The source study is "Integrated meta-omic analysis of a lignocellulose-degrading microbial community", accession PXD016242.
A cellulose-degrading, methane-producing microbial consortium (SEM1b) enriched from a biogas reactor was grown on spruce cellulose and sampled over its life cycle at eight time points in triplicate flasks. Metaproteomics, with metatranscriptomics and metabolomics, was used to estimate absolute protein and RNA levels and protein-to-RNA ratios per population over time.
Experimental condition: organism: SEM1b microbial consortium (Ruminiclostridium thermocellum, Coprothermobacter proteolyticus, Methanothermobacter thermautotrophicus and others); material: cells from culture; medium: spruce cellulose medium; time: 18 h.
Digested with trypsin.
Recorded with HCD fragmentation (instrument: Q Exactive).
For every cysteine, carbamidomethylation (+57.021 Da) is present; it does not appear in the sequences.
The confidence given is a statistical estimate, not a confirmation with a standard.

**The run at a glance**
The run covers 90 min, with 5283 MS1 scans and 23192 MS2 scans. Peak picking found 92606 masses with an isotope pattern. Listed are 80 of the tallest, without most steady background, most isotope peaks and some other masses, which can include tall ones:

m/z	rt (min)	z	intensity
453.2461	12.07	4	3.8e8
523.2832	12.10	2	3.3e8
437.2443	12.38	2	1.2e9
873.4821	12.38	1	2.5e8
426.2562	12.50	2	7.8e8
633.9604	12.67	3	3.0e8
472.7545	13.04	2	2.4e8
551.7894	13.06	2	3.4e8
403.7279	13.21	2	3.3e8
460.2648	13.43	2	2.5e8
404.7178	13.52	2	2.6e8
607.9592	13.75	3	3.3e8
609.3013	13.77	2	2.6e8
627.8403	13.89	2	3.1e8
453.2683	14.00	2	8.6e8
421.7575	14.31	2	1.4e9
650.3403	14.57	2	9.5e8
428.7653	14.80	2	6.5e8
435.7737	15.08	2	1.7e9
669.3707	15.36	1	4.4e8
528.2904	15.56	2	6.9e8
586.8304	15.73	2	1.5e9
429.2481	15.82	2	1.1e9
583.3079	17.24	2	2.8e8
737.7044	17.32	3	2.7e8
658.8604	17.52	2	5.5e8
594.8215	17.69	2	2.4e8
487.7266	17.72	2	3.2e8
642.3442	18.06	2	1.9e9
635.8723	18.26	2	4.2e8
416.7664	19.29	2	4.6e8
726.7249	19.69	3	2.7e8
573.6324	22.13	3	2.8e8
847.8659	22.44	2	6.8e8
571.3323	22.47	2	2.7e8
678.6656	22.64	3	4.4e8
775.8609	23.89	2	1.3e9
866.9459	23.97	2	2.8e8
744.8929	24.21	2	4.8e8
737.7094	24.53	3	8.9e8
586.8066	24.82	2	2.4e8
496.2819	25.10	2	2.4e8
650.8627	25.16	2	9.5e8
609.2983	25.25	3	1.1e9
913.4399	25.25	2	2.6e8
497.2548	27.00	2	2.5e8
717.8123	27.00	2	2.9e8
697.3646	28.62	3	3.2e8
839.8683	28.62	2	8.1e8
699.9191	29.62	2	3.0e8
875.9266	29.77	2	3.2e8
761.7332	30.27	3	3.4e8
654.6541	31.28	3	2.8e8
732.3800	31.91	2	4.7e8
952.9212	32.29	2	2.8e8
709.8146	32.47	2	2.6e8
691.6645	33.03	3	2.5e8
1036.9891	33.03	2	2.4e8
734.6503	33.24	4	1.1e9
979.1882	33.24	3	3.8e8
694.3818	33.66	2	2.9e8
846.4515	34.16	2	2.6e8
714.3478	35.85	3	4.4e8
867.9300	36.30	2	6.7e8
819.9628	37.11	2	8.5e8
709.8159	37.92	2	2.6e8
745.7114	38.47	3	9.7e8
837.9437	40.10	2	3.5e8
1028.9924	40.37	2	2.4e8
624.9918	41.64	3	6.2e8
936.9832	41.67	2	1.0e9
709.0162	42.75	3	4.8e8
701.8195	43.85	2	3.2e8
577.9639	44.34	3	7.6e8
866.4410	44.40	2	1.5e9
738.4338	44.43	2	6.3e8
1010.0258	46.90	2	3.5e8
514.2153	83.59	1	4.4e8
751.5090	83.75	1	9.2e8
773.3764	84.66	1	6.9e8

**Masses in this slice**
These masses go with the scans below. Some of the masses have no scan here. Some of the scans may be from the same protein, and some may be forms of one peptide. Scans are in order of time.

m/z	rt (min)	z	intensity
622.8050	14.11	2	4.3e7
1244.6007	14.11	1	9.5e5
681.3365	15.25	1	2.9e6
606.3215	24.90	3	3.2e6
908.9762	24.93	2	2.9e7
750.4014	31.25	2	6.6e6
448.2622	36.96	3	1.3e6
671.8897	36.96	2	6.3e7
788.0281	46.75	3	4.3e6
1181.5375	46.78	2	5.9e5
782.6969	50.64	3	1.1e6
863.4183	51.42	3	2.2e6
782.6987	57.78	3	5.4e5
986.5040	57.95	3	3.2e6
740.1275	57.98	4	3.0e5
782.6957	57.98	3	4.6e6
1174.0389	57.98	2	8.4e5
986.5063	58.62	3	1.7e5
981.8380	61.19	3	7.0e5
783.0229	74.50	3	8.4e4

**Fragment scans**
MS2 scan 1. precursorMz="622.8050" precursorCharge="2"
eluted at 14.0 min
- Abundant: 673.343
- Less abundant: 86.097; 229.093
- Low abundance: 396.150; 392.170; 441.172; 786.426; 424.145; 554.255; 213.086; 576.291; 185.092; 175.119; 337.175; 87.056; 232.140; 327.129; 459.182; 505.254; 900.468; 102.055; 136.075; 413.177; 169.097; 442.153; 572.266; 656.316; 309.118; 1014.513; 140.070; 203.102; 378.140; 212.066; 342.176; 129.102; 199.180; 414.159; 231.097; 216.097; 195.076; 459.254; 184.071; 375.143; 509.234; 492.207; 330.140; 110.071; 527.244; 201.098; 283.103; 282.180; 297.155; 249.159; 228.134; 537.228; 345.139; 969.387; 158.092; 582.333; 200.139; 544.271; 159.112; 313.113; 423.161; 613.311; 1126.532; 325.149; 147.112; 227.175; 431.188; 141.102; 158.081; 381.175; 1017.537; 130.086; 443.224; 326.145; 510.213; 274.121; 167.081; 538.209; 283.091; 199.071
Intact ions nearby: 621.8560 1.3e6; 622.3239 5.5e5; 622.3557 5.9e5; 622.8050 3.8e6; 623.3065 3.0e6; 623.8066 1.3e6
Peaks accounted for:
  175.119 y1
  232.140 y2
  392.170 y3
  505.254 y4
  576.291 y5
  673.343 y6
  337.175 y6²⁺
  786.426 y7
  900.468 y8
  1014.513 y9
  231.097 b2
  345.139 b3
  459.182 b4
  572.266 b5
  158.092 y1-NH3
  375.143 y3-NH3
  656.316 y6-NH3
  213.086 b2-H2O
  327.129 b3-H2O
  441.172 b4-H2O
  442.153 b4-NH3
  554.255 b5-H2O
  102.055 a1
  203.102 a2
  431.188 a4
  544.271 a5
  141.102 internal PA-CO
  169.097 internal PA
  200.139 internal NL-CO
  201.098 internal NN-CO
  216.097 internal TN
  228.134 internal NL
  229.093 internal NN
  274.121 internal IC
  282.180 internal LPA
  330.140 internal TNN
  342.176 internal NNL
  443.224 internal TNNL
  86.097 imm(L/I)
  87.056 imm(N)
Leading candidate: ETNNLPAICGR
Conf.: 99%
Runners-up: none
Source protein: Glutamate synthase (NADPH), homotetrameric (Cthe_0372, A3DCD1, Acetivibrio thermocellus)

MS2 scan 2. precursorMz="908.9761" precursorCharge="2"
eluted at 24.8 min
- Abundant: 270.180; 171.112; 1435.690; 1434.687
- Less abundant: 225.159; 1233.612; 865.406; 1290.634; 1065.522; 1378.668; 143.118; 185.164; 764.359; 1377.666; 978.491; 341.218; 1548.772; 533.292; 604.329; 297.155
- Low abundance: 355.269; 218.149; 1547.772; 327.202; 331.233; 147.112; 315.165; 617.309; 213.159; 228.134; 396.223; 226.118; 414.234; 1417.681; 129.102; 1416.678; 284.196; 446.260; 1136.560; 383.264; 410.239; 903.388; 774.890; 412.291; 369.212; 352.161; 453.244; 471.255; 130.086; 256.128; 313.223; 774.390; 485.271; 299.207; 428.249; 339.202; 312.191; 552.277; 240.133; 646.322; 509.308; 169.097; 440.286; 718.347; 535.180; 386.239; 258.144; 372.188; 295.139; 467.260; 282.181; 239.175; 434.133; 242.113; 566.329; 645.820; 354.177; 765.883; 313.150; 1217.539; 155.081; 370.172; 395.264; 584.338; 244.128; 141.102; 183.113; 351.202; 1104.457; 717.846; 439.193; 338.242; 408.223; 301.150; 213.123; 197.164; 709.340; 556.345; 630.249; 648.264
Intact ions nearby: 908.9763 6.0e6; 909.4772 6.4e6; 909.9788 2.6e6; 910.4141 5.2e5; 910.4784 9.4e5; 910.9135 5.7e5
Peaks accounted for:
  147.112 y1
  218.149 y2
  331.233 y3
  446.260 y4
  533.292 y5
  604.329 y6
  764.359 y7
  865.406 y8
  978.491 y9
  1065.522 y10
  1136.560 y11
  1233.612 y12
  617.309 y12²⁺
  1290.634 y13
  645.820 y13²⁺
  1377.666 y14
  1434.687 y15
  717.846 y15²⁺
  1547.772 y16
  774.390 y16²⁺
  171.112 b2
  270.180 b3
  383.264 b4
  440.286 b5
  584.338 b7
  129.102 y1-H2O
  130.086 y1-NH3
  313.223 y3-H2O
  428.249 y4-H2O
  1416.678 y15-H2O
  709.340 y15-NH3²⁺
  509.308 b6-H2O
  566.329 b7-H2O
  143.118 a2
  355.269 a4
  412.291 a5
  556.345 a7
  141.102 internal PA-CO
  155.081 internal GP
  169.097 internal PA
  185.164 internal VI-CO
  213.159 internal VI
  226.118 internal GPA
  240.133 internal IGS-H2O
  242.113 internal SGP
  256.128 internal PAS
  258.144 internal IGS
  284.196 internal AVI
  313.150 internal SGPA
  315.165 internal IGSG
  341.218 internal AVIG
  369.212 internal PASL
  434.133 internal CASD
  646.322 y13²⁺ isotope
  718.347 y15²⁺ isotope
  774.890 y16²⁺ isotope
  1378.668 y14 isotope
  1417.681 y15-H2O isotope
  1435.690 y15 isotope
  1548.772 y16 isotope
Leading candidate: VAVIGSGPASLTCASDLAK
Conf.: 99%
Runners-up: none
Source protein: Glutamate synthase (NADPH), homotetrameric (Cthe_0372, A3DCD1, Acetivibrio thermocellus)

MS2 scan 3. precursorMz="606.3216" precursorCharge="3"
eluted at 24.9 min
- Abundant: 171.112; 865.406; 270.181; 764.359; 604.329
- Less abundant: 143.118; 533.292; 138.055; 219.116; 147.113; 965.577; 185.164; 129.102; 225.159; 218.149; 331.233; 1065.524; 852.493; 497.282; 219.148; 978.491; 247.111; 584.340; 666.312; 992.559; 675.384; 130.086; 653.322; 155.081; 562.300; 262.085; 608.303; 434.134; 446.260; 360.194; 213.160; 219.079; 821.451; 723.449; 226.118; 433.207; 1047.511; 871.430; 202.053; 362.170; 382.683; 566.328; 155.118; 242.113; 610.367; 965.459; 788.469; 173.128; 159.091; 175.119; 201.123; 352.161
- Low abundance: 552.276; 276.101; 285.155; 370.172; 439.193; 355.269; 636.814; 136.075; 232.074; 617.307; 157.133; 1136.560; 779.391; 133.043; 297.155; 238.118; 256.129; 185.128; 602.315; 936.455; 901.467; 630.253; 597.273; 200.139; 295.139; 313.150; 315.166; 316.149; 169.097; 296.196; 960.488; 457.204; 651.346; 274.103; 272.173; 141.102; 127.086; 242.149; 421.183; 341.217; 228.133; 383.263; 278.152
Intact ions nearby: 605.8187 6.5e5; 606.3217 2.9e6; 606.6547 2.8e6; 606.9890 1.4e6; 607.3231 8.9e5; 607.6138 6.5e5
Same neutral mass as scan 2, in a different charge state and at about the same time. The peaks in common include that scan's y5, y6, y7, y8, y9, y10, y11 and y12²⁺.
Peaks accounted for:
  147.113 y1
  218.149 y2
  331.233 y3
  446.260 y4
  533.292 y5
  604.329 y6
  764.359 y7
  382.683 y7²⁺
  865.406 y8
  433.207 y8²⁺
  978.491 y9
  1065.524 y10
  1136.560 y11
  617.307 y12²⁺
  171.112 b2
  270.181 b3
  383.263 b4
  584.340 b7
  129.102 y1-H2O
  130.086 y1-NH3
  200.139 y2-H2O
  201.123 y2-NH3
  960.488 y9-H2O
  1047.511 y10-H2O
  608.303 y12-H2O²⁺
  636.814 y13-H2O²⁺
  566.328 b7-H2O
  821.451 b10-H2O
  143.118 a2
  355.269 a4
  127.086 internal GP-CO
  141.102 internal PA-CO
  155.081 internal GP
  157.133 internal LA-CO
  169.097 internal PA
  185.128 internal LA
  185.164 internal VI-CO
  213.160 internal VI
  226.118 internal GPA
  232.074 internal CA
  238.118 internal PAS-H2O
  242.113 internal SGP
  256.129 internal PAS
  262.085 internal TC
  274.103 internal ASD
  313.150 internal SGPA
  315.166 internal IGSG
  316.149 internal SDL
  341.217 internal AVIG
  434.134 internal CASD
  133.043 imm(C(cam))
Leading candidate: VAVIGSGPASLTCASDLAK
Conf.: 99%
Runners-up: none
Source protein: Glutamate synthase (NADPH), homotetrameric (Cthe_0372, A3DCD1, Acetivibrio thermocellus)

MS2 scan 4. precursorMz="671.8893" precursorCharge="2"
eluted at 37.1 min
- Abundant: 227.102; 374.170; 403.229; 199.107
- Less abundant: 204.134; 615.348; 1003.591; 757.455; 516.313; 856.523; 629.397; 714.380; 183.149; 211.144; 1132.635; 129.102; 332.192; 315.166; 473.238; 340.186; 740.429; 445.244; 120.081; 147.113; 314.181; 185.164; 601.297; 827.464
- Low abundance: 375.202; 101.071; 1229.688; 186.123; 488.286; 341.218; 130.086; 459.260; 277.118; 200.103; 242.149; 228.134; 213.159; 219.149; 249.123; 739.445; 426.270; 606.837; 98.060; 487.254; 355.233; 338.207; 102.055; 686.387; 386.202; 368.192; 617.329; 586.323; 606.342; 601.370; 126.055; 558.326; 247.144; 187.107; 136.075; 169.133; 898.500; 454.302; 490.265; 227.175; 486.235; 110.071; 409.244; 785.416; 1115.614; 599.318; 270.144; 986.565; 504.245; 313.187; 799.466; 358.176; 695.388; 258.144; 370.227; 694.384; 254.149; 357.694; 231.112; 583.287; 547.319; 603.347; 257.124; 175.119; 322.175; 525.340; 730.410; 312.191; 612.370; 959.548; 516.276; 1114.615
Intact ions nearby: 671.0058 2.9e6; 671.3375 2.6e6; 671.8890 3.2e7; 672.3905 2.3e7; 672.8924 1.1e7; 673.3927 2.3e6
Peaks accounted for:
  147.113 y1
  204.134 y2
  332.192 y3
  403.229 y4
  516.313 y5
  629.397 y6
  757.455 y7
  856.523 y8
  1003.591 y9
  1132.635 y10
  1229.688 y11
  615.348 y11²⁺
  211.144 b2
  340.186 b3
  487.254 b4
  586.323 b5
  714.380 b6
  827.464 b7
  129.102 y1-H2O
  130.086 y1-NH3
  186.123 y2-H2O
  187.107 y2-NH3
  314.181 y3-H2O
  315.166 y3-NH3
  386.202 y4-NH3
  612.370 y6-NH3
  740.429 y7-NH3
  986.565 y9-NH3
  1114.615 y10-H2O
  1115.614 y10-NH3
  606.342 y11-H2O²⁺
  606.837 y11-NH3²⁺
  322.175 b3-H2O
  183.149 a2
  312.191 a3
  459.260 a4
  558.326 a5
  686.387 a6
  799.466 a7
  199.107 internal PE-CO
  200.103 internal AQ
  219.149 internal FV-CO
  227.102 internal PE
  227.175 internal LI
  228.134 internal VQ
  242.149 internal QL
  247.144 internal FV
  249.123 internal EF-CO
  257.124 internal AQG
  277.118 internal EF
  313.187 internal IAQ
  341.218 internal VQL
  355.233 internal QLI
  374.170 internal PEF
  375.202 internal FVQ
  426.270 internal QLIA
  454.302 internal VQLI
  473.238 internal PEFV
  488.286 internal FVQL
  504.245 internal EFVQ
  601.297 internal PEFVQ
  101.071 imm(Q)
  102.055 imm(E)
  120.081 imm(F)
Leading candidate: IPEFVQLIAQGK
Conf.: 99%
Runners-up: none
Source protein: Glutamate synthase (NADPH), homotetrameric (Cthe_0372, A3DCD1, Acetivibrio thermocellus)

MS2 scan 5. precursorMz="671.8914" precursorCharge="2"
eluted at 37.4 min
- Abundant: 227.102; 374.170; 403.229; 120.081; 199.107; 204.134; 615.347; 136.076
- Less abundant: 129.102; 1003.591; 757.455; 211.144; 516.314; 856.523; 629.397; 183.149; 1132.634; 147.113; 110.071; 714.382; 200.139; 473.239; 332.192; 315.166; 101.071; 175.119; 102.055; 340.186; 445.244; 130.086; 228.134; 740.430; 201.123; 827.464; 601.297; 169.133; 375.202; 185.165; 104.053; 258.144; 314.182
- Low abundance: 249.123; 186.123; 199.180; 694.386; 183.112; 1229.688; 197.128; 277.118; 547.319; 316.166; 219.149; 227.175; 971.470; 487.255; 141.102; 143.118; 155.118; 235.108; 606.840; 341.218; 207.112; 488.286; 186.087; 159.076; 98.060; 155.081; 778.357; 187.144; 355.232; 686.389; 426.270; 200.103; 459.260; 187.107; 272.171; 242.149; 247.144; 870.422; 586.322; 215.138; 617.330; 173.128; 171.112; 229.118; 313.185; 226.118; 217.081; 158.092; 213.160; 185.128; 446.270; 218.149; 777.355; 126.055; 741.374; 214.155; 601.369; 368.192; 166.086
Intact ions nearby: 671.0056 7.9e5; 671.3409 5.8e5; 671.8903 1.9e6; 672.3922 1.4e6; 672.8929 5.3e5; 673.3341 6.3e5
Same precursor as scan 4 and at about the same time. Shared peaks include that scan's y5, y6, y7, y8, y9, y10, y11 and y11²⁺.
Peaks accounted for:
  147.113 y1
  204.134 y2
  332.192 y3
  403.229 y4
  516.314 y5
  629.397 y6
  757.455 y7
  856.523 y8
  1003.591 y9
  1132.634 y10
  1229.688 y11
  615.347 y11²⁺
  211.144 b2
  340.186 b3
  487.255 b4
  586.322 b5
  714.382 b6
  827.464 b7
  129.102 y1-H2O
  130.086 y1-NH3
  186.123 y2-H2O
  187.107 y2-NH3
  314.182 y3-H2O
  315.166 y3-NH3
  740.430 y7-NH3
  606.840 y11-NH3²⁺
  183.149 a2
  459.260 a4
  686.389 a6
  158.092 internal QG-CO
  185.128 internal IA
  186.087 internal QG
  199.107 internal PE-CO
  199.180 internal LI-CO
  200.103 internal AQ
  200.139 internal VQ-CO
  214.155 internal QL-CO
  219.149 internal FV-CO
  227.102 internal PE
  227.175 internal LI
  228.134 internal VQ
  242.149 internal QL
  247.144 internal FV
  249.123 internal EF-CO
  277.118 internal EF
  313.185 internal IAQ
  341.218 internal VQL
  355.232 internal QLI
  374.170 internal PEF
  375.202 internal FVQ
  426.270 internal QLIA
  473.239 internal PEFV
  488.286 internal FVQL
  601.297 internal PEFVQ
  101.071 imm(Q)
  102.055 imm(E)
  120.081 imm(F)
Leading candidate: IPEFVQLIAQGK
Conf.: 99%
Runners-up: none
Source protein: Glutamate synthase (NADPH), homotetrameric (Cthe_0372, A3DCD1, Acetivibrio thermocellus)

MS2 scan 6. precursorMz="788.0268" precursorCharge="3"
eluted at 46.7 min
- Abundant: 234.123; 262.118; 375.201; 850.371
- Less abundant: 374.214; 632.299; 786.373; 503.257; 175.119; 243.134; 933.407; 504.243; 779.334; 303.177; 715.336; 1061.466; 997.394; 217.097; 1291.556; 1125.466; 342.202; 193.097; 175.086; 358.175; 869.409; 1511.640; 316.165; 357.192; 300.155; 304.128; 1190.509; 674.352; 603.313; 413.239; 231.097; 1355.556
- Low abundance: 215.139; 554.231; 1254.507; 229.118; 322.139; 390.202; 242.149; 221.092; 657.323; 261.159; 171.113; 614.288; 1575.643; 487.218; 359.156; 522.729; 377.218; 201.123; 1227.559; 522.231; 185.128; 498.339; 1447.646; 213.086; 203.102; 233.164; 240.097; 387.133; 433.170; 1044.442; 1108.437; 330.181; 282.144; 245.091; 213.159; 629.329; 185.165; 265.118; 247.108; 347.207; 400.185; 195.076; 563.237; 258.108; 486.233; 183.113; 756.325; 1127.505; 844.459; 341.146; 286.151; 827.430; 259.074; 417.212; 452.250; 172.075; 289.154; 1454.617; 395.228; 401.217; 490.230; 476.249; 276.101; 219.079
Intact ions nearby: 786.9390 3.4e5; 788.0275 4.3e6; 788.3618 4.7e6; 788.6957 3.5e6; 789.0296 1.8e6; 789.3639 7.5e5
Peaks accounted for:
  175.119 y1
  303.177 y2
  374.214 y3
  503.257 y4
  632.299 y5
  779.334 y6
  850.371 y7
  1125.466 y9
  563.237 y9²⁺
  1254.507 y10
  1355.556 y11
  1575.643 y13
  262.118 b2
  375.201 b3
  504.243 b4
  603.313 b5
  674.352 b6
  844.459 b8
  286.151 y2-NH3
  614.288 y5-H2O
  715.336 y6-CH4SO
  786.373 y7-CH4SO
  933.407 y8-CH4SO
  1061.466 y9-CH4SO
  1108.437 y9-NH3
  554.231 y9-H2O²⁺
  1190.509 y10-CH4SO
  1291.556 y11-CH4SO
  1454.617 y12-CH4SO
  1511.640 y13-CH4SO
  245.091 b2-NH3
  357.192 b3-H2O
  358.175 b3-NH3
  486.233 b4-H2O
  487.218 b4-NH3
  657.323 b6-NH3
  827.430 b8-NH3
  234.123 a2
  347.207 a3
  476.249 a4
  171.113 internal VA
  185.128 internal AL
  193.097 internal GY-CO
  201.123 internal EV-CO
  203.102 internal TE-CO
  213.086 internal TE-H2O
  215.139 internal LE-CO
  219.079 internal M[Oxidation]A
  221.092 internal GY
  229.118 internal EV
  231.097 internal TE
  233.164 internal FL-CO
  240.097 internal EQ-H2O
  242.149 internal ALG
  243.134 internal LE
  247.108 internal YT-H2O
  258.108 internal EQ
  261.159 internal FL
  265.118 internal YT
  276.101 internal QM[Oxidation]
  282.144 internal EVA-H2O
  300.155 internal EVA
  304.128 internal GYT-H2O
  322.139 internal GYT
  341.146 internal TEQ-H2O
  342.202 internal LEV
  359.156 internal TEQ
  390.202 internal FLE
  413.239 internal LEVA
Leading candidate: NFLEVALGYTEQM[Oxidation]AM[Oxidation]EEAQR
Conf.: 99%
Runners-up: none
Source protein: Glutamate synthase (NADPH), homotetrameric (Cthe_0372, A3DCD1, Acetivibrio thermocellus)

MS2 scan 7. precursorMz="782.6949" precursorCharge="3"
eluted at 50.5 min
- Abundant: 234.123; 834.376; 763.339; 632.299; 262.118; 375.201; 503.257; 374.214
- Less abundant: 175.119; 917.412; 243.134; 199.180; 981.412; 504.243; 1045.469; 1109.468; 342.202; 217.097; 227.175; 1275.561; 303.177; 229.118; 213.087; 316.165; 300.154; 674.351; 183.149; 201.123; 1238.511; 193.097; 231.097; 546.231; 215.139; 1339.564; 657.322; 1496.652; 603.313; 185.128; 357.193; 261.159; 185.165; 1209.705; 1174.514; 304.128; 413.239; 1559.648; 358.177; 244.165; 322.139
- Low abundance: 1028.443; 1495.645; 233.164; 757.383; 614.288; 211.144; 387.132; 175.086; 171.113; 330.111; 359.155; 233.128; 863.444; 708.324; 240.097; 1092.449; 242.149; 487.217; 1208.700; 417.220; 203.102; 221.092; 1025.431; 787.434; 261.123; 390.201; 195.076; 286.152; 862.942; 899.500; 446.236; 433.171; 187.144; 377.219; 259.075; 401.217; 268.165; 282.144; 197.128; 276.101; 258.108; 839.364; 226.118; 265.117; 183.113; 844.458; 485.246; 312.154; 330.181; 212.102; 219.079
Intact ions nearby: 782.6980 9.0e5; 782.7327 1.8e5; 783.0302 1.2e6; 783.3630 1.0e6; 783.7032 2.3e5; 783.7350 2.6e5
Against scan 6, the neutral mass is about 16.00 Da lighter. Recurring here: that scan's b5, b6, b8, y1, y2, y3, y4 and y5. Moved by the same mass: that scan's y6 to 763.339, y7 to 834.376, y9 to 1109.468, y10 to 1238.511, y11 to 1339.564.
Peaks accounted for:
  175.119 y1
  303.177 y2
  374.214 y3
  503.257 y4
  632.299 y5
  763.339 y6
  834.376 y7
  981.412 y8
  1109.468 y9
  1238.511 y10
  1339.564 y11
  1559.648 y13
  262.118 b2
  375.201 b3
  504.243 b4
  603.313 b5
  674.351 b6
  787.434 b7
  844.458 b8
  286.152 y2-NH3
  485.246 y4-H2O
  614.288 y5-H2O
  917.412 y8-CH4SO
  1045.469 y9-CH4SO
  1092.449 y9-NH3
  546.231 y9-H2O²⁺
  1174.514 y10-CH4SO
  1275.561 y11-CH4SO
  1495.645 y13-CH4SO
  357.193 b3-H2O
  358.177 b3-NH3
  487.217 b4-NH3
  657.322 b6-NH3
  234.123 a2
  171.113 internal VA
  185.128 internal AL
  193.097 internal GY-CO
  201.123 internal EV-CO
  203.102 internal TE-CO
  213.087 internal TE-H2O
  215.139 internal LE-CO
  219.079 internal M[Oxidation]A
  221.092 internal GY
  229.118 internal EV
  231.097 internal TE
  233.164 internal FL-CO
  240.097 internal EQ-H2O
  242.149 internal ALG
  243.134 internal LE
  258.108 internal EQ
  261.159 internal FL
  265.117 internal YT
  276.101 internal QM[Oxidation]
  282.144 internal EVA-H2O
  300.154 internal EVA
  304.128 internal GYT-H2O
  322.139 internal GYT
  342.202 internal LEV
  359.155 internal TEQ
  390.201 internal FLE
  413.239 internal LEVA
  1496.652 y13-CH4SO isotope
Leading candidate: NFLEVALGYTEQM[Oxidation]AMEEAQR
Conf.: 99%
Runners-up: none
Source protein: Glutamate synthase (NADPH), homotetrameric (Cthe_0372, A3DCD1, Acetivibrio thermocellus)

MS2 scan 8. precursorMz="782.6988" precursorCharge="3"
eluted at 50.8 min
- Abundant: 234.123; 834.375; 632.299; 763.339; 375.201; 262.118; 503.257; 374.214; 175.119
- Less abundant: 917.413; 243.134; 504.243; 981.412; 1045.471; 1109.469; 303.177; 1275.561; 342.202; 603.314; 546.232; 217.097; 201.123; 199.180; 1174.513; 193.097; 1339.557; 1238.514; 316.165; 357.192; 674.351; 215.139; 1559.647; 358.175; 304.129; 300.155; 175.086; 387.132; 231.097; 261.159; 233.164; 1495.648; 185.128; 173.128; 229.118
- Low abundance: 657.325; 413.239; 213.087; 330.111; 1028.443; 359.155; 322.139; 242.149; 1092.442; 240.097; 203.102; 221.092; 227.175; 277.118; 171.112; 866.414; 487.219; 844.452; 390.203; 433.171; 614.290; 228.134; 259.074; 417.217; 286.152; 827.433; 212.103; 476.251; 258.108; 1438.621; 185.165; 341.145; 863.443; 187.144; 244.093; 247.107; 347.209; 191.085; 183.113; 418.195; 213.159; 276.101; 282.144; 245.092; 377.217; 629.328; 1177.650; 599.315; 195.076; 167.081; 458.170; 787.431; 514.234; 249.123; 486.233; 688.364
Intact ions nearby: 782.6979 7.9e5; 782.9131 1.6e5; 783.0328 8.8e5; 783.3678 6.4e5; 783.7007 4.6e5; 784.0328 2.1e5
Same precursor as scan 7 and at about the same time. Shared peaks include scan 7's y5, y6, y7, y8, y9, y10, y11 and y13.
Peaks accounted for:
  175.119 y1
  303.177 y2
  374.214 y3
  503.257 y4
  632.299 y5
  763.339 y6
  834.375 y7
  981.412 y8
  1109.469 y9
  1238.514 y10
  1339.557 y11
  1559.647 y13
  262.118 b2
  375.201 b3
  504.243 b4
  603.314 b5
  674.351 b6
  787.431 b7
  844.452 b8
  286.152 y2-NH3
  614.290 y5-H2O
  917.413 y8-CH4SO
  1045.471 y9-CH4SO
  1092.442 y9-NH3
  546.232 y9-H2O²⁺
  1174.513 y10-CH4SO
  1275.561 y11-CH4SO
  1438.621 y12-CH4SO
  1495.648 y13-CH4SO
  245.092 b2-NH3
  357.192 b3-H2O
  358.175 b3-NH3
  486.233 b4-H2O
  487.219 b4-NH3
  657.325 b6-NH3
  827.433 b8-NH3
  234.123 a2
  347.209 a3
  476.251 a4
  171.112 internal VA
  185.128 internal AL
  193.097 internal GY-CO
  201.123 internal EV-CO
  203.102 internal TE-CO
  213.087 internal TE-H2O
  215.139 internal LE-CO
  221.092 internal GY
  229.118 internal EV
  231.097 internal TE
  233.164 internal FL-CO
  240.097 internal EQ-H2O
  242.149 internal ALG
  243.134 internal LE
  258.108 internal EQ
  261.159 internal FL
  276.101 internal QM[Oxidation]
  282.144 internal EVA-H2O
  300.155 internal EVA
  304.129 internal GYT-H2O
  322.139 internal GYT
  341.145 internal TEQ-H2O
  342.202 internal LEV
  359.155 internal TEQ
  390.203 internal FLE
  413.239 internal LEVA
Leading candidate: NFLEVALGYTEQM[Oxidation]AMEEAQR
Conf.: 99%
Runners-up: none
Source protein: Glutamate synthase (NADPH), homotetrameric (Cthe_0372, A3DCD1, Acetivibrio thermocellus)

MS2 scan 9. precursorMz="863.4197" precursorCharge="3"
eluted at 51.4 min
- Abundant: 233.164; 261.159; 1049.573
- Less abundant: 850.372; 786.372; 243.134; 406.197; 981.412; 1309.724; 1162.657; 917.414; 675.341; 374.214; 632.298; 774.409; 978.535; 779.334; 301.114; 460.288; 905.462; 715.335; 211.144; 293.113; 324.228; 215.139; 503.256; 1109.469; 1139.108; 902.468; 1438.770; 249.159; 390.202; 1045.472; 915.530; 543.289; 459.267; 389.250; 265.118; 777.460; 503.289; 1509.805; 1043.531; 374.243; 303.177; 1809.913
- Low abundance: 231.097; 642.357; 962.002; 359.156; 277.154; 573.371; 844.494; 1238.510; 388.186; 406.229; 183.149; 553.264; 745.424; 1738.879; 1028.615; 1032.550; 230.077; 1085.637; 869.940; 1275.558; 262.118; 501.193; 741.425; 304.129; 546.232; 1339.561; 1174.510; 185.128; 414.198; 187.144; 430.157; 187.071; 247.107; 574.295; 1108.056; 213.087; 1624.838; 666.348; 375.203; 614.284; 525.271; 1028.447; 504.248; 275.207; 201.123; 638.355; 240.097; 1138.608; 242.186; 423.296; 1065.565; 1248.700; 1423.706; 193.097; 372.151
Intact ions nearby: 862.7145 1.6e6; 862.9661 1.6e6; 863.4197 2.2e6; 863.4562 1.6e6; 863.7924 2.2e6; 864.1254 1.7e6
Peaks accounted for:
  303.177 y2
  374.214 y3
  503.256 y4
  632.298 y5
  779.334 y6
  850.372 y7
  981.412 y8
  1109.469 y9
  1238.510 y10
  1339.561 y11
  242.186 b2
  745.424 b6
  844.494 b7
  915.530 b8
  1028.615 b9
  1085.637 b10
  1248.700 b11
  614.284 y5-H2O
  715.335 y6-CH4SO
  786.372 y7-CH4SO
  917.414 y8-CH4SO
  1045.472 y9-CH4SO
  546.232 y9-H2O²⁺
  1174.510 y10-CH4SO
  1275.558 y11-CH4SO
Leading candidate: IKNFLEVALGYTEQMAM[Oxidation]EEAQR at M+1
Conf.: 85%
Runners-up: none
Source protein: Glutamate synthase (NADPH), homotetrameric (Cthe_0372, A3DCD1, Acetivibrio thermocellus)

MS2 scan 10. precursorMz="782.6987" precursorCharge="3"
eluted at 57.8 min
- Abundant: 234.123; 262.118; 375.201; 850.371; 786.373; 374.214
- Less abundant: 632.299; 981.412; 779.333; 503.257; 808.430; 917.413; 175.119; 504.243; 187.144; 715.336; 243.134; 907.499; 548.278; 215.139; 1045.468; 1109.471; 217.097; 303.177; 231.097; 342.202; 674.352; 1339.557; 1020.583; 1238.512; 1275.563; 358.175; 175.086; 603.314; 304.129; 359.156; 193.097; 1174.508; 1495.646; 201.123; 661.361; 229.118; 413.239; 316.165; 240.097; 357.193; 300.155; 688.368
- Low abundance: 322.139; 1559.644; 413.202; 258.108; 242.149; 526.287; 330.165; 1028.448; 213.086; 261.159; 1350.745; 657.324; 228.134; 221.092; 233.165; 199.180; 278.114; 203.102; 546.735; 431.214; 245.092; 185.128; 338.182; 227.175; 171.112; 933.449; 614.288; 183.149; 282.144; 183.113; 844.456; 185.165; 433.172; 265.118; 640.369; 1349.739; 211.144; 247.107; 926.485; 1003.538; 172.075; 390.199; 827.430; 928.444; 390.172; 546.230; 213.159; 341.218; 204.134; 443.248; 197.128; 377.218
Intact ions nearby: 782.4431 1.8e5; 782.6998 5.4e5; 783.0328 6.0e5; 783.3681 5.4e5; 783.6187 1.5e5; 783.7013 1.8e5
The same precursor as scan 8, but 7 min later. A modification may sit on another residue here, which would move the fragments between the two sites. The peaks in common include scan 8's y3, y4, y5, y8, y9, y10, y11 and y13.
Peaks accounted for:
  175.119 y1
  303.177 y2
  374.214 y3
  503.257 y4
  632.299 y5
  779.333 y6
  390.172 y6²⁺
  850.371 y7
  981.412 y8
  1109.471 y9
  1238.512 y10
  1339.557 y11
  1559.644 y13
  262.118 b2
  375.201 b3
  504.243 b4
  603.314 b5
  674.352 b6
  844.456 b8
  614.288 y5-H2O
  715.336 y6-CH4SO
  786.373 y7-CH4SO
  917.413 y8-CH4SO
  1045.468 y9-CH4SO
  546.230 y9-H2O²⁺
  1174.508 y10-CH4SO
  1275.563 y11-CH4SO
  1495.646 y13-CH4SO
  245.092 b2-NH3
  357.193 b3-H2O
  358.175 b3-NH3
  657.324 b6-NH3
  827.430 b8-NH3
  234.123 a2
  171.112 internal VA
  185.128 internal AL
  193.097 internal GY-CO
  201.123 internal EV-CO
  203.102 internal TE-CO
  213.086 internal TE-H2O
  215.139 internal LE-CO
  221.092 internal GY
  229.118 internal EV
  231.097 internal TE
  233.165 internal FL-CO
  240.097 internal EQ-H2O
  242.149 internal ALG
  243.134 internal LE
  247.107 internal YT-H2O
  258.108 internal EQ
  261.159 internal FL
  265.118 internal YT
  282.144 internal EVA-H2O
  300.155 internal EVA
  304.129 internal GYT-H2O
  322.139 internal GYT
  341.218 internal VALG
  342.202 internal LEV
  359.156 internal TEQ
  390.199 internal FLE
  413.239 internal LEVA
  546.735 y9-H2O²⁺ isotope
Leading candidate: NFLEVALGYTEQMAM[Oxidation]EEAQR
Conf.: 99%
Runners-up: none
Source protein: Glutamate synthase (NADPH), homotetrameric (Cthe_0372, A3DCD1, Acetivibrio thermocellus)

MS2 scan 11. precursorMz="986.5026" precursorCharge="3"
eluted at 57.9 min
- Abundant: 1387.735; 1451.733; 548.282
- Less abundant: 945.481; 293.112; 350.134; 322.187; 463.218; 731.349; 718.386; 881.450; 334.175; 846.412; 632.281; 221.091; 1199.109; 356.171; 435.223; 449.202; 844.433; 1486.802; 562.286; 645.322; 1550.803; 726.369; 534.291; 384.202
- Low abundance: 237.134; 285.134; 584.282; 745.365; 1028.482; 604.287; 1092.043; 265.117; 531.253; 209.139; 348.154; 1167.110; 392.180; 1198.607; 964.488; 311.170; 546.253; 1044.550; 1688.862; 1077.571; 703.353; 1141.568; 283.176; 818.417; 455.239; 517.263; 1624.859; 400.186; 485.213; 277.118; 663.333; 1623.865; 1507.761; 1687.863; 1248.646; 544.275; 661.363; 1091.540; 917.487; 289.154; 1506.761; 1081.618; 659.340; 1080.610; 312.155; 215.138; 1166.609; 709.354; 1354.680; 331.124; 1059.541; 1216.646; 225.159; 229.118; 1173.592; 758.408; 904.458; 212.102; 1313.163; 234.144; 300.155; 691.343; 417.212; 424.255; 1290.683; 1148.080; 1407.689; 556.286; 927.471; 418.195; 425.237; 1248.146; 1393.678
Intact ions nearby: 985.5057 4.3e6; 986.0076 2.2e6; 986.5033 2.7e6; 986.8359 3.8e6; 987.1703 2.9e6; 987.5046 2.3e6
Peaks accounted for:
  322.187 y2
  548.282 y4
  661.363 y5
  718.386 y6
  881.450 y7
  1028.482 y8
  1141.568 y9
  1354.680 y12
  1451.733 y13
  726.369 y13²⁺
  1550.803 y14
  1687.863 y15
  844.433 y15²⁺
  1091.540 y19²⁺
  1148.080 y20²⁺
  1198.607 y21²⁺
  1248.146 y22²⁺
  334.175 b3
  463.218 b4
  562.286 b5
  663.333 b6
  1407.689 b12
  1506.761 b13
  531.253 y4-NH3
  964.488 y8-CH4SO
  1077.571 y9-CH4SO
  1290.683 y12-CH4SO
  1387.735 y13-CH4SO
  1486.802 y14-CH4SO
  1623.865 y15-CH4SO
  1059.541 y19-CH4SO²⁺
  1166.609 y21-CH4SO²⁺
  544.275 b5-H2O
  645.322 b6-H2O
  758.408 b7-H2O
  435.223 a4
  534.291 a5
  212.102 internal PGG
  311.170 internal VPGG
  348.154 internal FEA
  350.134 internal GYE
  356.171 internal AFH
  384.202 internal FHV
  392.180 internal YEV
  417.212 internal GVLM[Oxidation]
  424.255 internal PGGVL
  449.202 internal GYEV
  455.239 internal AFHV
  485.213 internal EAFH
  1092.043 y19²⁺ isotope
  1167.110 y21-CH4SO²⁺ isotope
  1199.109 y21²⁺ isotope
  1248.646 y22²⁺ isotope
  1507.761 b13 isotope
  1624.859 y15-CH4SO isotope
  1688.862 y15 isotope
Leading candidate: LGYEVTIFEAFHVPGGVLM[Oxidation]YGIPEFR
Conf.: 99%
Runners-up: none
Source protein: Glutamate synthase (NADPH), homotetrameric (Cthe_0372, A3DCD1, Acetivibrio thermocellus)

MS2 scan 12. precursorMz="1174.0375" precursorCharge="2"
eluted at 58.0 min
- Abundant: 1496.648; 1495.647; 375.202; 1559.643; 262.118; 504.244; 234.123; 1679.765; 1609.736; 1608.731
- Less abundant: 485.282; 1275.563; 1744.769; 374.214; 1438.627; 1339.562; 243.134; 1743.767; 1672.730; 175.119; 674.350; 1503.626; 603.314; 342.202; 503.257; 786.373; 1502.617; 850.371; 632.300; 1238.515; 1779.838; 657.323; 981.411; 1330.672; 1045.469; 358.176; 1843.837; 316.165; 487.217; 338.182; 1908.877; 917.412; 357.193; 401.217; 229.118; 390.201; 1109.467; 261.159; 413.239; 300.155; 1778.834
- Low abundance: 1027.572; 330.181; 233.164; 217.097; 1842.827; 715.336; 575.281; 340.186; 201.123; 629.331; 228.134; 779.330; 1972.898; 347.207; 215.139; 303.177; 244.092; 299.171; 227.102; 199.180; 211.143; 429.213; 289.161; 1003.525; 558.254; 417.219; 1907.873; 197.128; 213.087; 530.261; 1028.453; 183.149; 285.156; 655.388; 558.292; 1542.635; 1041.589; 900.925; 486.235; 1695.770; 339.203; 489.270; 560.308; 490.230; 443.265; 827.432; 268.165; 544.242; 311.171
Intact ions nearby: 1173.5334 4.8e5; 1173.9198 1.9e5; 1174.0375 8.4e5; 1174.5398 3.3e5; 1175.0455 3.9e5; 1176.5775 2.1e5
Peaks accounted for:
  175.119 y1
  303.177 y2
  374.214 y3
  503.257 y4
  632.300 y5
  779.330 y6
  850.371 y7
  981.411 y8
  1109.467 y9
  1238.515 y10
  1339.562 y11
  1502.617 y12
  1559.643 y13
  1672.730 y14
  1743.767 y15
  1842.827 y16
  262.118 b2
  375.202 b3
  504.244 b4
  603.314 b5
  674.350 b6
  1843.837 b16
  715.336 y6-CH4SO
  786.373 y7-CH4SO
  917.412 y8-CH4SO
  1045.469 y9-CH4SO
  1275.563 y11-CH4SO
  1438.627 y12-CH4SO
  1495.647 y13-CH4SO
  1608.731 y14-CH4SO
  1679.765 y15-CH4SO
  1778.834 y16-CH4SO
  1907.873 y17-CH4SO
  357.193 b3-H2O
  358.176 b3-NH3
  486.235 b4-H2O
  487.217 b4-NH3
  657.323 b6-NH3
  827.432 b8-NH3
  1908.877 b17-CH4SO
  234.123 a2
  347.207 a3
  201.123 internal EV-CO
  215.139 internal LE-CO
  229.118 internal EV
  233.164 internal FL-CO
  243.134 internal LE
  261.159 internal FL
  300.155 internal EVA
  342.202 internal LEV
  390.201 internal FLE
  413.239 internal LEVA
  489.270 internal FLEV
  1496.648 y13-CH4SO isotope
  1503.626 y12 isotope
  1609.736 y14-CH4SO isotope
  1744.769 y15 isotope
  1779.838 y16-CH4SO isotope
Leading candidate: NFLEVALGYTEQMAM[Oxidation]EEAQR at M+1
Conf.: 99%
Runners-up: none
Source protein: Glutamate synthase (NADPH), homotetrameric (Cthe_0372, A3DCD1, Acetivibrio thermocellus)

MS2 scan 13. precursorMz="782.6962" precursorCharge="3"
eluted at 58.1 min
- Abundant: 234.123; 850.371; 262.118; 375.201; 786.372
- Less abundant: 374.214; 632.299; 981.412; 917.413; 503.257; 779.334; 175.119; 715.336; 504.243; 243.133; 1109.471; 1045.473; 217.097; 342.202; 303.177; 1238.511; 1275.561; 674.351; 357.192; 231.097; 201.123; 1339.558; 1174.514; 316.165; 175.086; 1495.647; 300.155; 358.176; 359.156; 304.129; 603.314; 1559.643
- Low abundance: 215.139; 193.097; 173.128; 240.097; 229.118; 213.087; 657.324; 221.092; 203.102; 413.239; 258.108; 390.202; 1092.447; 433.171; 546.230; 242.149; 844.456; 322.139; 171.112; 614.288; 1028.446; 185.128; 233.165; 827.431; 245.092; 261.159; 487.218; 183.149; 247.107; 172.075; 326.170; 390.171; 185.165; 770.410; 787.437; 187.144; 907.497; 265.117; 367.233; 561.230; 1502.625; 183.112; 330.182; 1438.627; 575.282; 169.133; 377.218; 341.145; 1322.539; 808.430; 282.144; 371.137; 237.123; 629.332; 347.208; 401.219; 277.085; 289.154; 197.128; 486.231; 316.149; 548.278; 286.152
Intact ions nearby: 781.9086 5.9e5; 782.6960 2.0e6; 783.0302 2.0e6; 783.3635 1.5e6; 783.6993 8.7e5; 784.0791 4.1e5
The same precursor as scan 7, but 8 min later. A modification may sit on another residue here, which would move the fragments between the two sites. The peaks in common include that scan's y3, y4, y5, y8, y9, y10, y11 and y13.
Peaks accounted for:
  175.119 y1
  303.177 y2
  374.214 y3
  503.257 y4
  632.299 y5
  779.334 y6
  390.171 y6²⁺
  850.371 y7
  981.412 y8
  1109.471 y9
  1238.511 y10
  1339.558 y11
  1502.625 y12
  1559.643 y13
  262.118 b2
  375.201 b3
  504.243 b4
  603.314 b5
  674.351 b6
  787.437 b7
  844.456 b8
  286.152 y2-NH3
  614.288 y5-H2O
  715.336 y6-CH4SO
  786.372 y7-CH4SO
  917.413 y8-CH4SO
  1045.473 y9-CH4SO
  1092.447 y9-NH3
  546.230 y9-H2O²⁺
  1174.514 y10-CH4SO
  1275.561 y11-CH4SO
  1322.539 y11-NH3
  1438.627 y12-CH4SO
  1495.647 y13-CH4SO
  245.092 b2-NH3
  357.192 b3-H2O
  358.176 b3-NH3
  486.231 b4-H2O
  487.218 b4-NH3
  657.324 b6-NH3
  770.410 b7-NH3
  827.431 b8-NH3
  234.123 a2
  347.208 a3
  171.112 internal VA
  185.128 internal AL
  193.097 internal GY-CO
  201.123 internal EV-CO
  203.102 internal TE-CO
  213.087 internal TE-H2O
  215.139 internal LE-CO
  221.092 internal GY
  229.118 internal EV
  231.097 internal TE
  233.165 internal FL-CO
  237.123 internal YT-CO
  240.097 internal EQ-H2O
  242.149 internal ALG
  243.133 internal LE
  247.107 internal YT-H2O
  258.108 internal EQ
  261.159 internal FL
  265.117 internal YT
  277.085 internal M[Oxidation]E
  282.144 internal EVA-H2O
  300.155 internal EVA
  304.129 internal GYT-H2O
  322.139 internal GYT
  341.145 internal TEQ-H2O
  342.202 internal LEV
  359.156 internal TEQ
  390.202 internal FLE
  413.239 internal LEVA
Leading candidate: NFLEVALGYTEQMAM[Oxidation]EEAQR
Conf.: 99%
Runners-up: none
Source protein: Glutamate synthase (NADPH), homotetrameric (Cthe_0372, A3DCD1, Acetivibrio thermocellus)

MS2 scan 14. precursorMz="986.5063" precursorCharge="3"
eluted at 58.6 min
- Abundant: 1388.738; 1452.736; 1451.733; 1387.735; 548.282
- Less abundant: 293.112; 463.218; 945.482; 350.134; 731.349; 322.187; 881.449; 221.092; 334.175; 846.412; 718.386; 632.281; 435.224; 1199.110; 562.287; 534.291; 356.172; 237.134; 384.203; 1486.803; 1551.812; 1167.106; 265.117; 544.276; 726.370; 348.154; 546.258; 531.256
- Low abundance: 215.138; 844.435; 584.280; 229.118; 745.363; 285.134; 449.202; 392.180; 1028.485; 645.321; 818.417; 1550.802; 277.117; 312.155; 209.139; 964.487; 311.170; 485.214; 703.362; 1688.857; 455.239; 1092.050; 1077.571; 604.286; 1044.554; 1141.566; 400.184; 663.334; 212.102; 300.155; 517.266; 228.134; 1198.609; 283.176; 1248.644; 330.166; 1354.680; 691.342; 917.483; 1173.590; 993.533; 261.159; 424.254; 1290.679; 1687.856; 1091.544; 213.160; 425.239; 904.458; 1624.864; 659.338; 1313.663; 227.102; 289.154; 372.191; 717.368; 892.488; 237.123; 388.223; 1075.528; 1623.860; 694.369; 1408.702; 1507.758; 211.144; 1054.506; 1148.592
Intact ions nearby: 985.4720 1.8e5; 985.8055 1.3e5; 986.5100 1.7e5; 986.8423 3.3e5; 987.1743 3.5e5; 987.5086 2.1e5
The same precursor as scan 11. Recurring here: that scan's y12, y13, y13²⁺, y14, y15, y15²⁺, y19²⁺ and y21²⁺.
Peaks accounted for:
  322.187 y2
  548.282 y4
  718.386 y6
  881.449 y7
  1028.485 y8
  1141.566 y9
  1354.680 y12
  1451.733 y13
  726.370 y13²⁺
  1550.802 y14
  1687.856 y15
  844.435 y15²⁺
  1091.544 y19²⁺
  1198.609 y21²⁺
  334.175 b3
  463.218 b4
  562.287 b5
  663.334 b6
  531.256 y4-NH3
  964.487 y8-CH4SO
  1077.571 y9-CH4SO
  1290.679 y12-CH4SO
  1387.735 y13-CH4SO
  694.369 y13-CH4SO²⁺
  717.368 y13-H2O²⁺
  1486.803 y14-CH4SO
  1623.860 y15-CH4SO
  544.276 b5-H2O
  645.321 b6-H2O
  435.224 a4
  534.291 a5
  212.102 internal PGG
  311.170 internal VPGG
  312.155 internal EVT-H2O
  330.166 internal EVT
  348.154 internal FEA
  350.134 internal GYE
  356.172 internal AFH
  384.203 internal FHV
  392.180 internal YEV
  424.254 internal PGGVL
  449.202 internal GYEV
  455.239 internal AFHV
  485.214 internal EAFH
  1092.050 y19²⁺ isotope
  1199.110 y21²⁺ isotope
  1388.738 y13-CH4SO isotope
  1452.736 y13 isotope
  1551.812 y14 isotope
  1624.864 y15-CH4SO isotope
  1688.857 y15 isotope
Leading candidate: LGYEVTIFEAFHVPGGVLM[Oxidation]YGIPEFR
Conf.: 99%
Runners-up: none
Source protein: Glutamate synthase (NADPH), homotetrameric (Cthe_0372, A3DCD1, Acetivibrio thermocellus)

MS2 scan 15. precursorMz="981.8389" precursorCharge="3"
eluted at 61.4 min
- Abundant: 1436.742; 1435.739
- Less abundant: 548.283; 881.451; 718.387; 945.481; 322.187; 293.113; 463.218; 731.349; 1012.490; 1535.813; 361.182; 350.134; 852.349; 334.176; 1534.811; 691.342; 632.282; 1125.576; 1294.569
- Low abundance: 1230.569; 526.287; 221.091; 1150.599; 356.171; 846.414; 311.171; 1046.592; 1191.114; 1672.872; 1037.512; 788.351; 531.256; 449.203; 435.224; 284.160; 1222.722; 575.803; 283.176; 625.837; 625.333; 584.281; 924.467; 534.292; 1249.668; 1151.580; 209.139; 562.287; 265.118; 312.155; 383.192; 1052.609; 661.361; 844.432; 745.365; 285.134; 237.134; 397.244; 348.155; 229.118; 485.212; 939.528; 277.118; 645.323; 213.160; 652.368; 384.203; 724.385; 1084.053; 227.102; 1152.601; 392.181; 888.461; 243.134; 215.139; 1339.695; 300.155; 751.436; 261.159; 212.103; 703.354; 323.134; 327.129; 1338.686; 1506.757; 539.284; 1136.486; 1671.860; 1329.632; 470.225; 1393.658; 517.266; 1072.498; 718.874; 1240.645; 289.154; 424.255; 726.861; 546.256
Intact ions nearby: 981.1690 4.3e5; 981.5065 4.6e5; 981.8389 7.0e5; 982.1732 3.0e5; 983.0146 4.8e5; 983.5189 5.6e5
Peaks accounted for:
  322.187 y2
  548.283 y4
  661.361 y5
  718.387 y6
  881.451 y7
  1012.490 y8
  1125.576 y9
  1338.686 y12
  1435.739 y13
  1534.811 y14
  1671.860 y15
  945.481 y17²⁺
  924.467 y24³⁺
  334.176 b3
  463.218 b4
  562.287 b5
  1506.757 b13
  531.256 y4-NH3
  645.323 b6-H2O
  435.224 a4
  534.292 a5
  212.103 internal PGG
  311.171 internal VPGG
  348.155 internal FEA
  350.134 internal GYE
  356.171 internal AFH
  384.203 internal FHV
  392.181 internal YEV
  424.255 internal PGGVL
  449.203 internal GYEV
  485.212 internal EAFH
  1339.695 y12 isotope
  1436.742 y13 isotope
  1535.813 y14 isotope
  1672.872 y15 isotope
Leading candidate: LGYEVTIFEAFHVPGGVLMYGIPEFR at M+2
Conf.: 99%
Runners-up: none
Source protein: Glutamate synthase (NADPH), homotetrameric (Cthe_0372, A3DCD1, Acetivibrio thermocellus)

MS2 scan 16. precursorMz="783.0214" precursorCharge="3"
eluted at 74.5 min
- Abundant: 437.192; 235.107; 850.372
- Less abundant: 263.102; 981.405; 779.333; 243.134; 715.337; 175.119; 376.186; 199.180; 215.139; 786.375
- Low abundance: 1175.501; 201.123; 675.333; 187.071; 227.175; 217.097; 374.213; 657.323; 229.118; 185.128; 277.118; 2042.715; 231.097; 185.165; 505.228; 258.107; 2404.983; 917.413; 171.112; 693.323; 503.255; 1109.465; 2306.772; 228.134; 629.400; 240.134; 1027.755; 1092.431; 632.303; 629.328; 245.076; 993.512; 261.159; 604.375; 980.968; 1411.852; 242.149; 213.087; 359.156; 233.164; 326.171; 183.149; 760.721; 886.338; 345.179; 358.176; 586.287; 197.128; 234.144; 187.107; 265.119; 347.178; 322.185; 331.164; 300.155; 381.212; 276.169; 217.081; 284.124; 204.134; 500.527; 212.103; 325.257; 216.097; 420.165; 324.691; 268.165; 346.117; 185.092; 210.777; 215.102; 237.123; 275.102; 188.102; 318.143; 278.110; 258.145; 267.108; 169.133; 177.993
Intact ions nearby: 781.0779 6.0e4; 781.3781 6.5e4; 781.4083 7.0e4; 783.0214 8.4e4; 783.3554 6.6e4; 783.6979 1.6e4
Relative to scan 8, the neutral mass is about 0.97 Da heavier. The peaks in common include scan 8's y1, y3, y4, y5, y8 and y9. Moved by the same mass: scan 8's b6 to 675.333.
Peaks accounted for:
  175.119 y1
  374.213 y3
  503.255 y4
  632.303 y5
  779.333 y6
  850.372 y7
  981.405 y8
  1109.465 y9
  263.102 b2
  376.186 b3
  505.228 b4
  675.333 b6
  715.337 y6-CH4SO
  786.375 y7-CH4SO
  917.413 y8-CH4SO
  358.176 b3-H2O
  359.156 b3-NH3
  586.287 b5-H2O
  657.323 b6-H2O
  235.107 a2
  242.149 internal ALG
  300.155 internal EVA
Leading candidate: N[Deamidated]FLEVALGYTEQMAM[Oxidation]EEAQR
Conf.: 98%
Runners-up: none
Source protein: Glutamate synthase (NADPH), homotetrameric (Cthe_0372, A3DCD1, Acetivibrio thermocellus)

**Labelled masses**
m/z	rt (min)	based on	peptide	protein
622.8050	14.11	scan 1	ETNNLPAICGR	Glutamate synthase (NADPH), homotetrameric (A3DCD1)
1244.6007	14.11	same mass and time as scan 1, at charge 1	ETNNLPAICGR	Glutamate synthase (NADPH), homotetrameric (A3DCD1)
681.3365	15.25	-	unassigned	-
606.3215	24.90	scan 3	VAVIGSGPASLTCASDLAK	Glutamate synthase (NADPH), homotetrameric (A3DCD1)
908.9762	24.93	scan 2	VAVIGSGPASLTCASDLAK	Glutamate synthase (NADPH), homotetrameric (A3DCD1)
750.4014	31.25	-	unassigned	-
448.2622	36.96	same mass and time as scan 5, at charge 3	IPEFVQLIAQGK	Glutamate synthase (NADPH), homotetrameric (A3DCD1)
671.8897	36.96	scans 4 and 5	IPEFVQLIAQGK	Glutamate synthase (NADPH), homotetrameric (A3DCD1)
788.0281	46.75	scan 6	NFLEVALGYTEQM[Oxidation]AM[Oxidation]EEAQR	Glutamate synthase (NADPH), homotetrameric (A3DCD1)
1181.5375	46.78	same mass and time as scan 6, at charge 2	NFLEVALGYTEQM[Oxidation]AM[Oxidation]EEAQR	Glutamate synthase (NADPH), homotetrameric (A3DCD1)
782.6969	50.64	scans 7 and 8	NFLEVALGYTEQM[Oxidation]AMEEAQR	Glutamate synthase (NADPH), homotetrameric (A3DCD1)
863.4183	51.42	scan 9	IKNFLEVALGYTEQMAM[Oxidation]EEAQR at M+1	Glutamate synthase (NADPH), homotetrameric (A3DCD1)
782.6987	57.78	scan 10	NFLEVALGYTEQMAM[Oxidation]EEAQR	Glutamate synthase (NADPH), homotetrameric (A3DCD1)
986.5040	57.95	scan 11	LGYEVTIFEAFHVPGGVLM[Oxidation]YGIPEFR	Glutamate synthase (NADPH), homotetrameric (A3DCD1)
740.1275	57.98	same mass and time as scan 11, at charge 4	LGYEVTIFEAFHVPGGVLM[Oxidation]YGIPEFR	Glutamate synthase (NADPH), homotetrameric (A3DCD1)
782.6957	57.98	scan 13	NFLEVALGYTEQMAM[Oxidation]EEAQR	Glutamate synthase (NADPH), homotetrameric (A3DCD1)
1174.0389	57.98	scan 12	NFLEVALGYTEQMAM[Oxidation]EEAQR at M+1	Glutamate synthase (NADPH), homotetrameric (A3DCD1)
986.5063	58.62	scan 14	LGYEVTIFEAFHVPGGVLM[Oxidation]YGIPEFR	Glutamate synthase (NADPH), homotetrameric (A3DCD1)
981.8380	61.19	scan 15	LGYEVTIFEAFHVPGGVLMYGIPEFR at M+2	Glutamate synthase (NADPH), homotetrameric (A3DCD1)
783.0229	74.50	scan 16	N[Deamidated]FLEVALGYTEQMAM[Oxidation]EEAQR	Glutamate synthase (NADPH), homotetrameric (A3DCD1)

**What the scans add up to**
- Scans 1, 2, 3, 4, 5, 6, 7, 8, 9, 10, 11, 12, 13, 14, 15 and 16: 6 peptides of Glutamate synthase (NADPH), homotetrameric (Cthe_0372, A3DCD1, Acetivibrio thermocellus). These scans cover residues 20-41, 60-71, 81-91 and 143-187 of its 464 residues.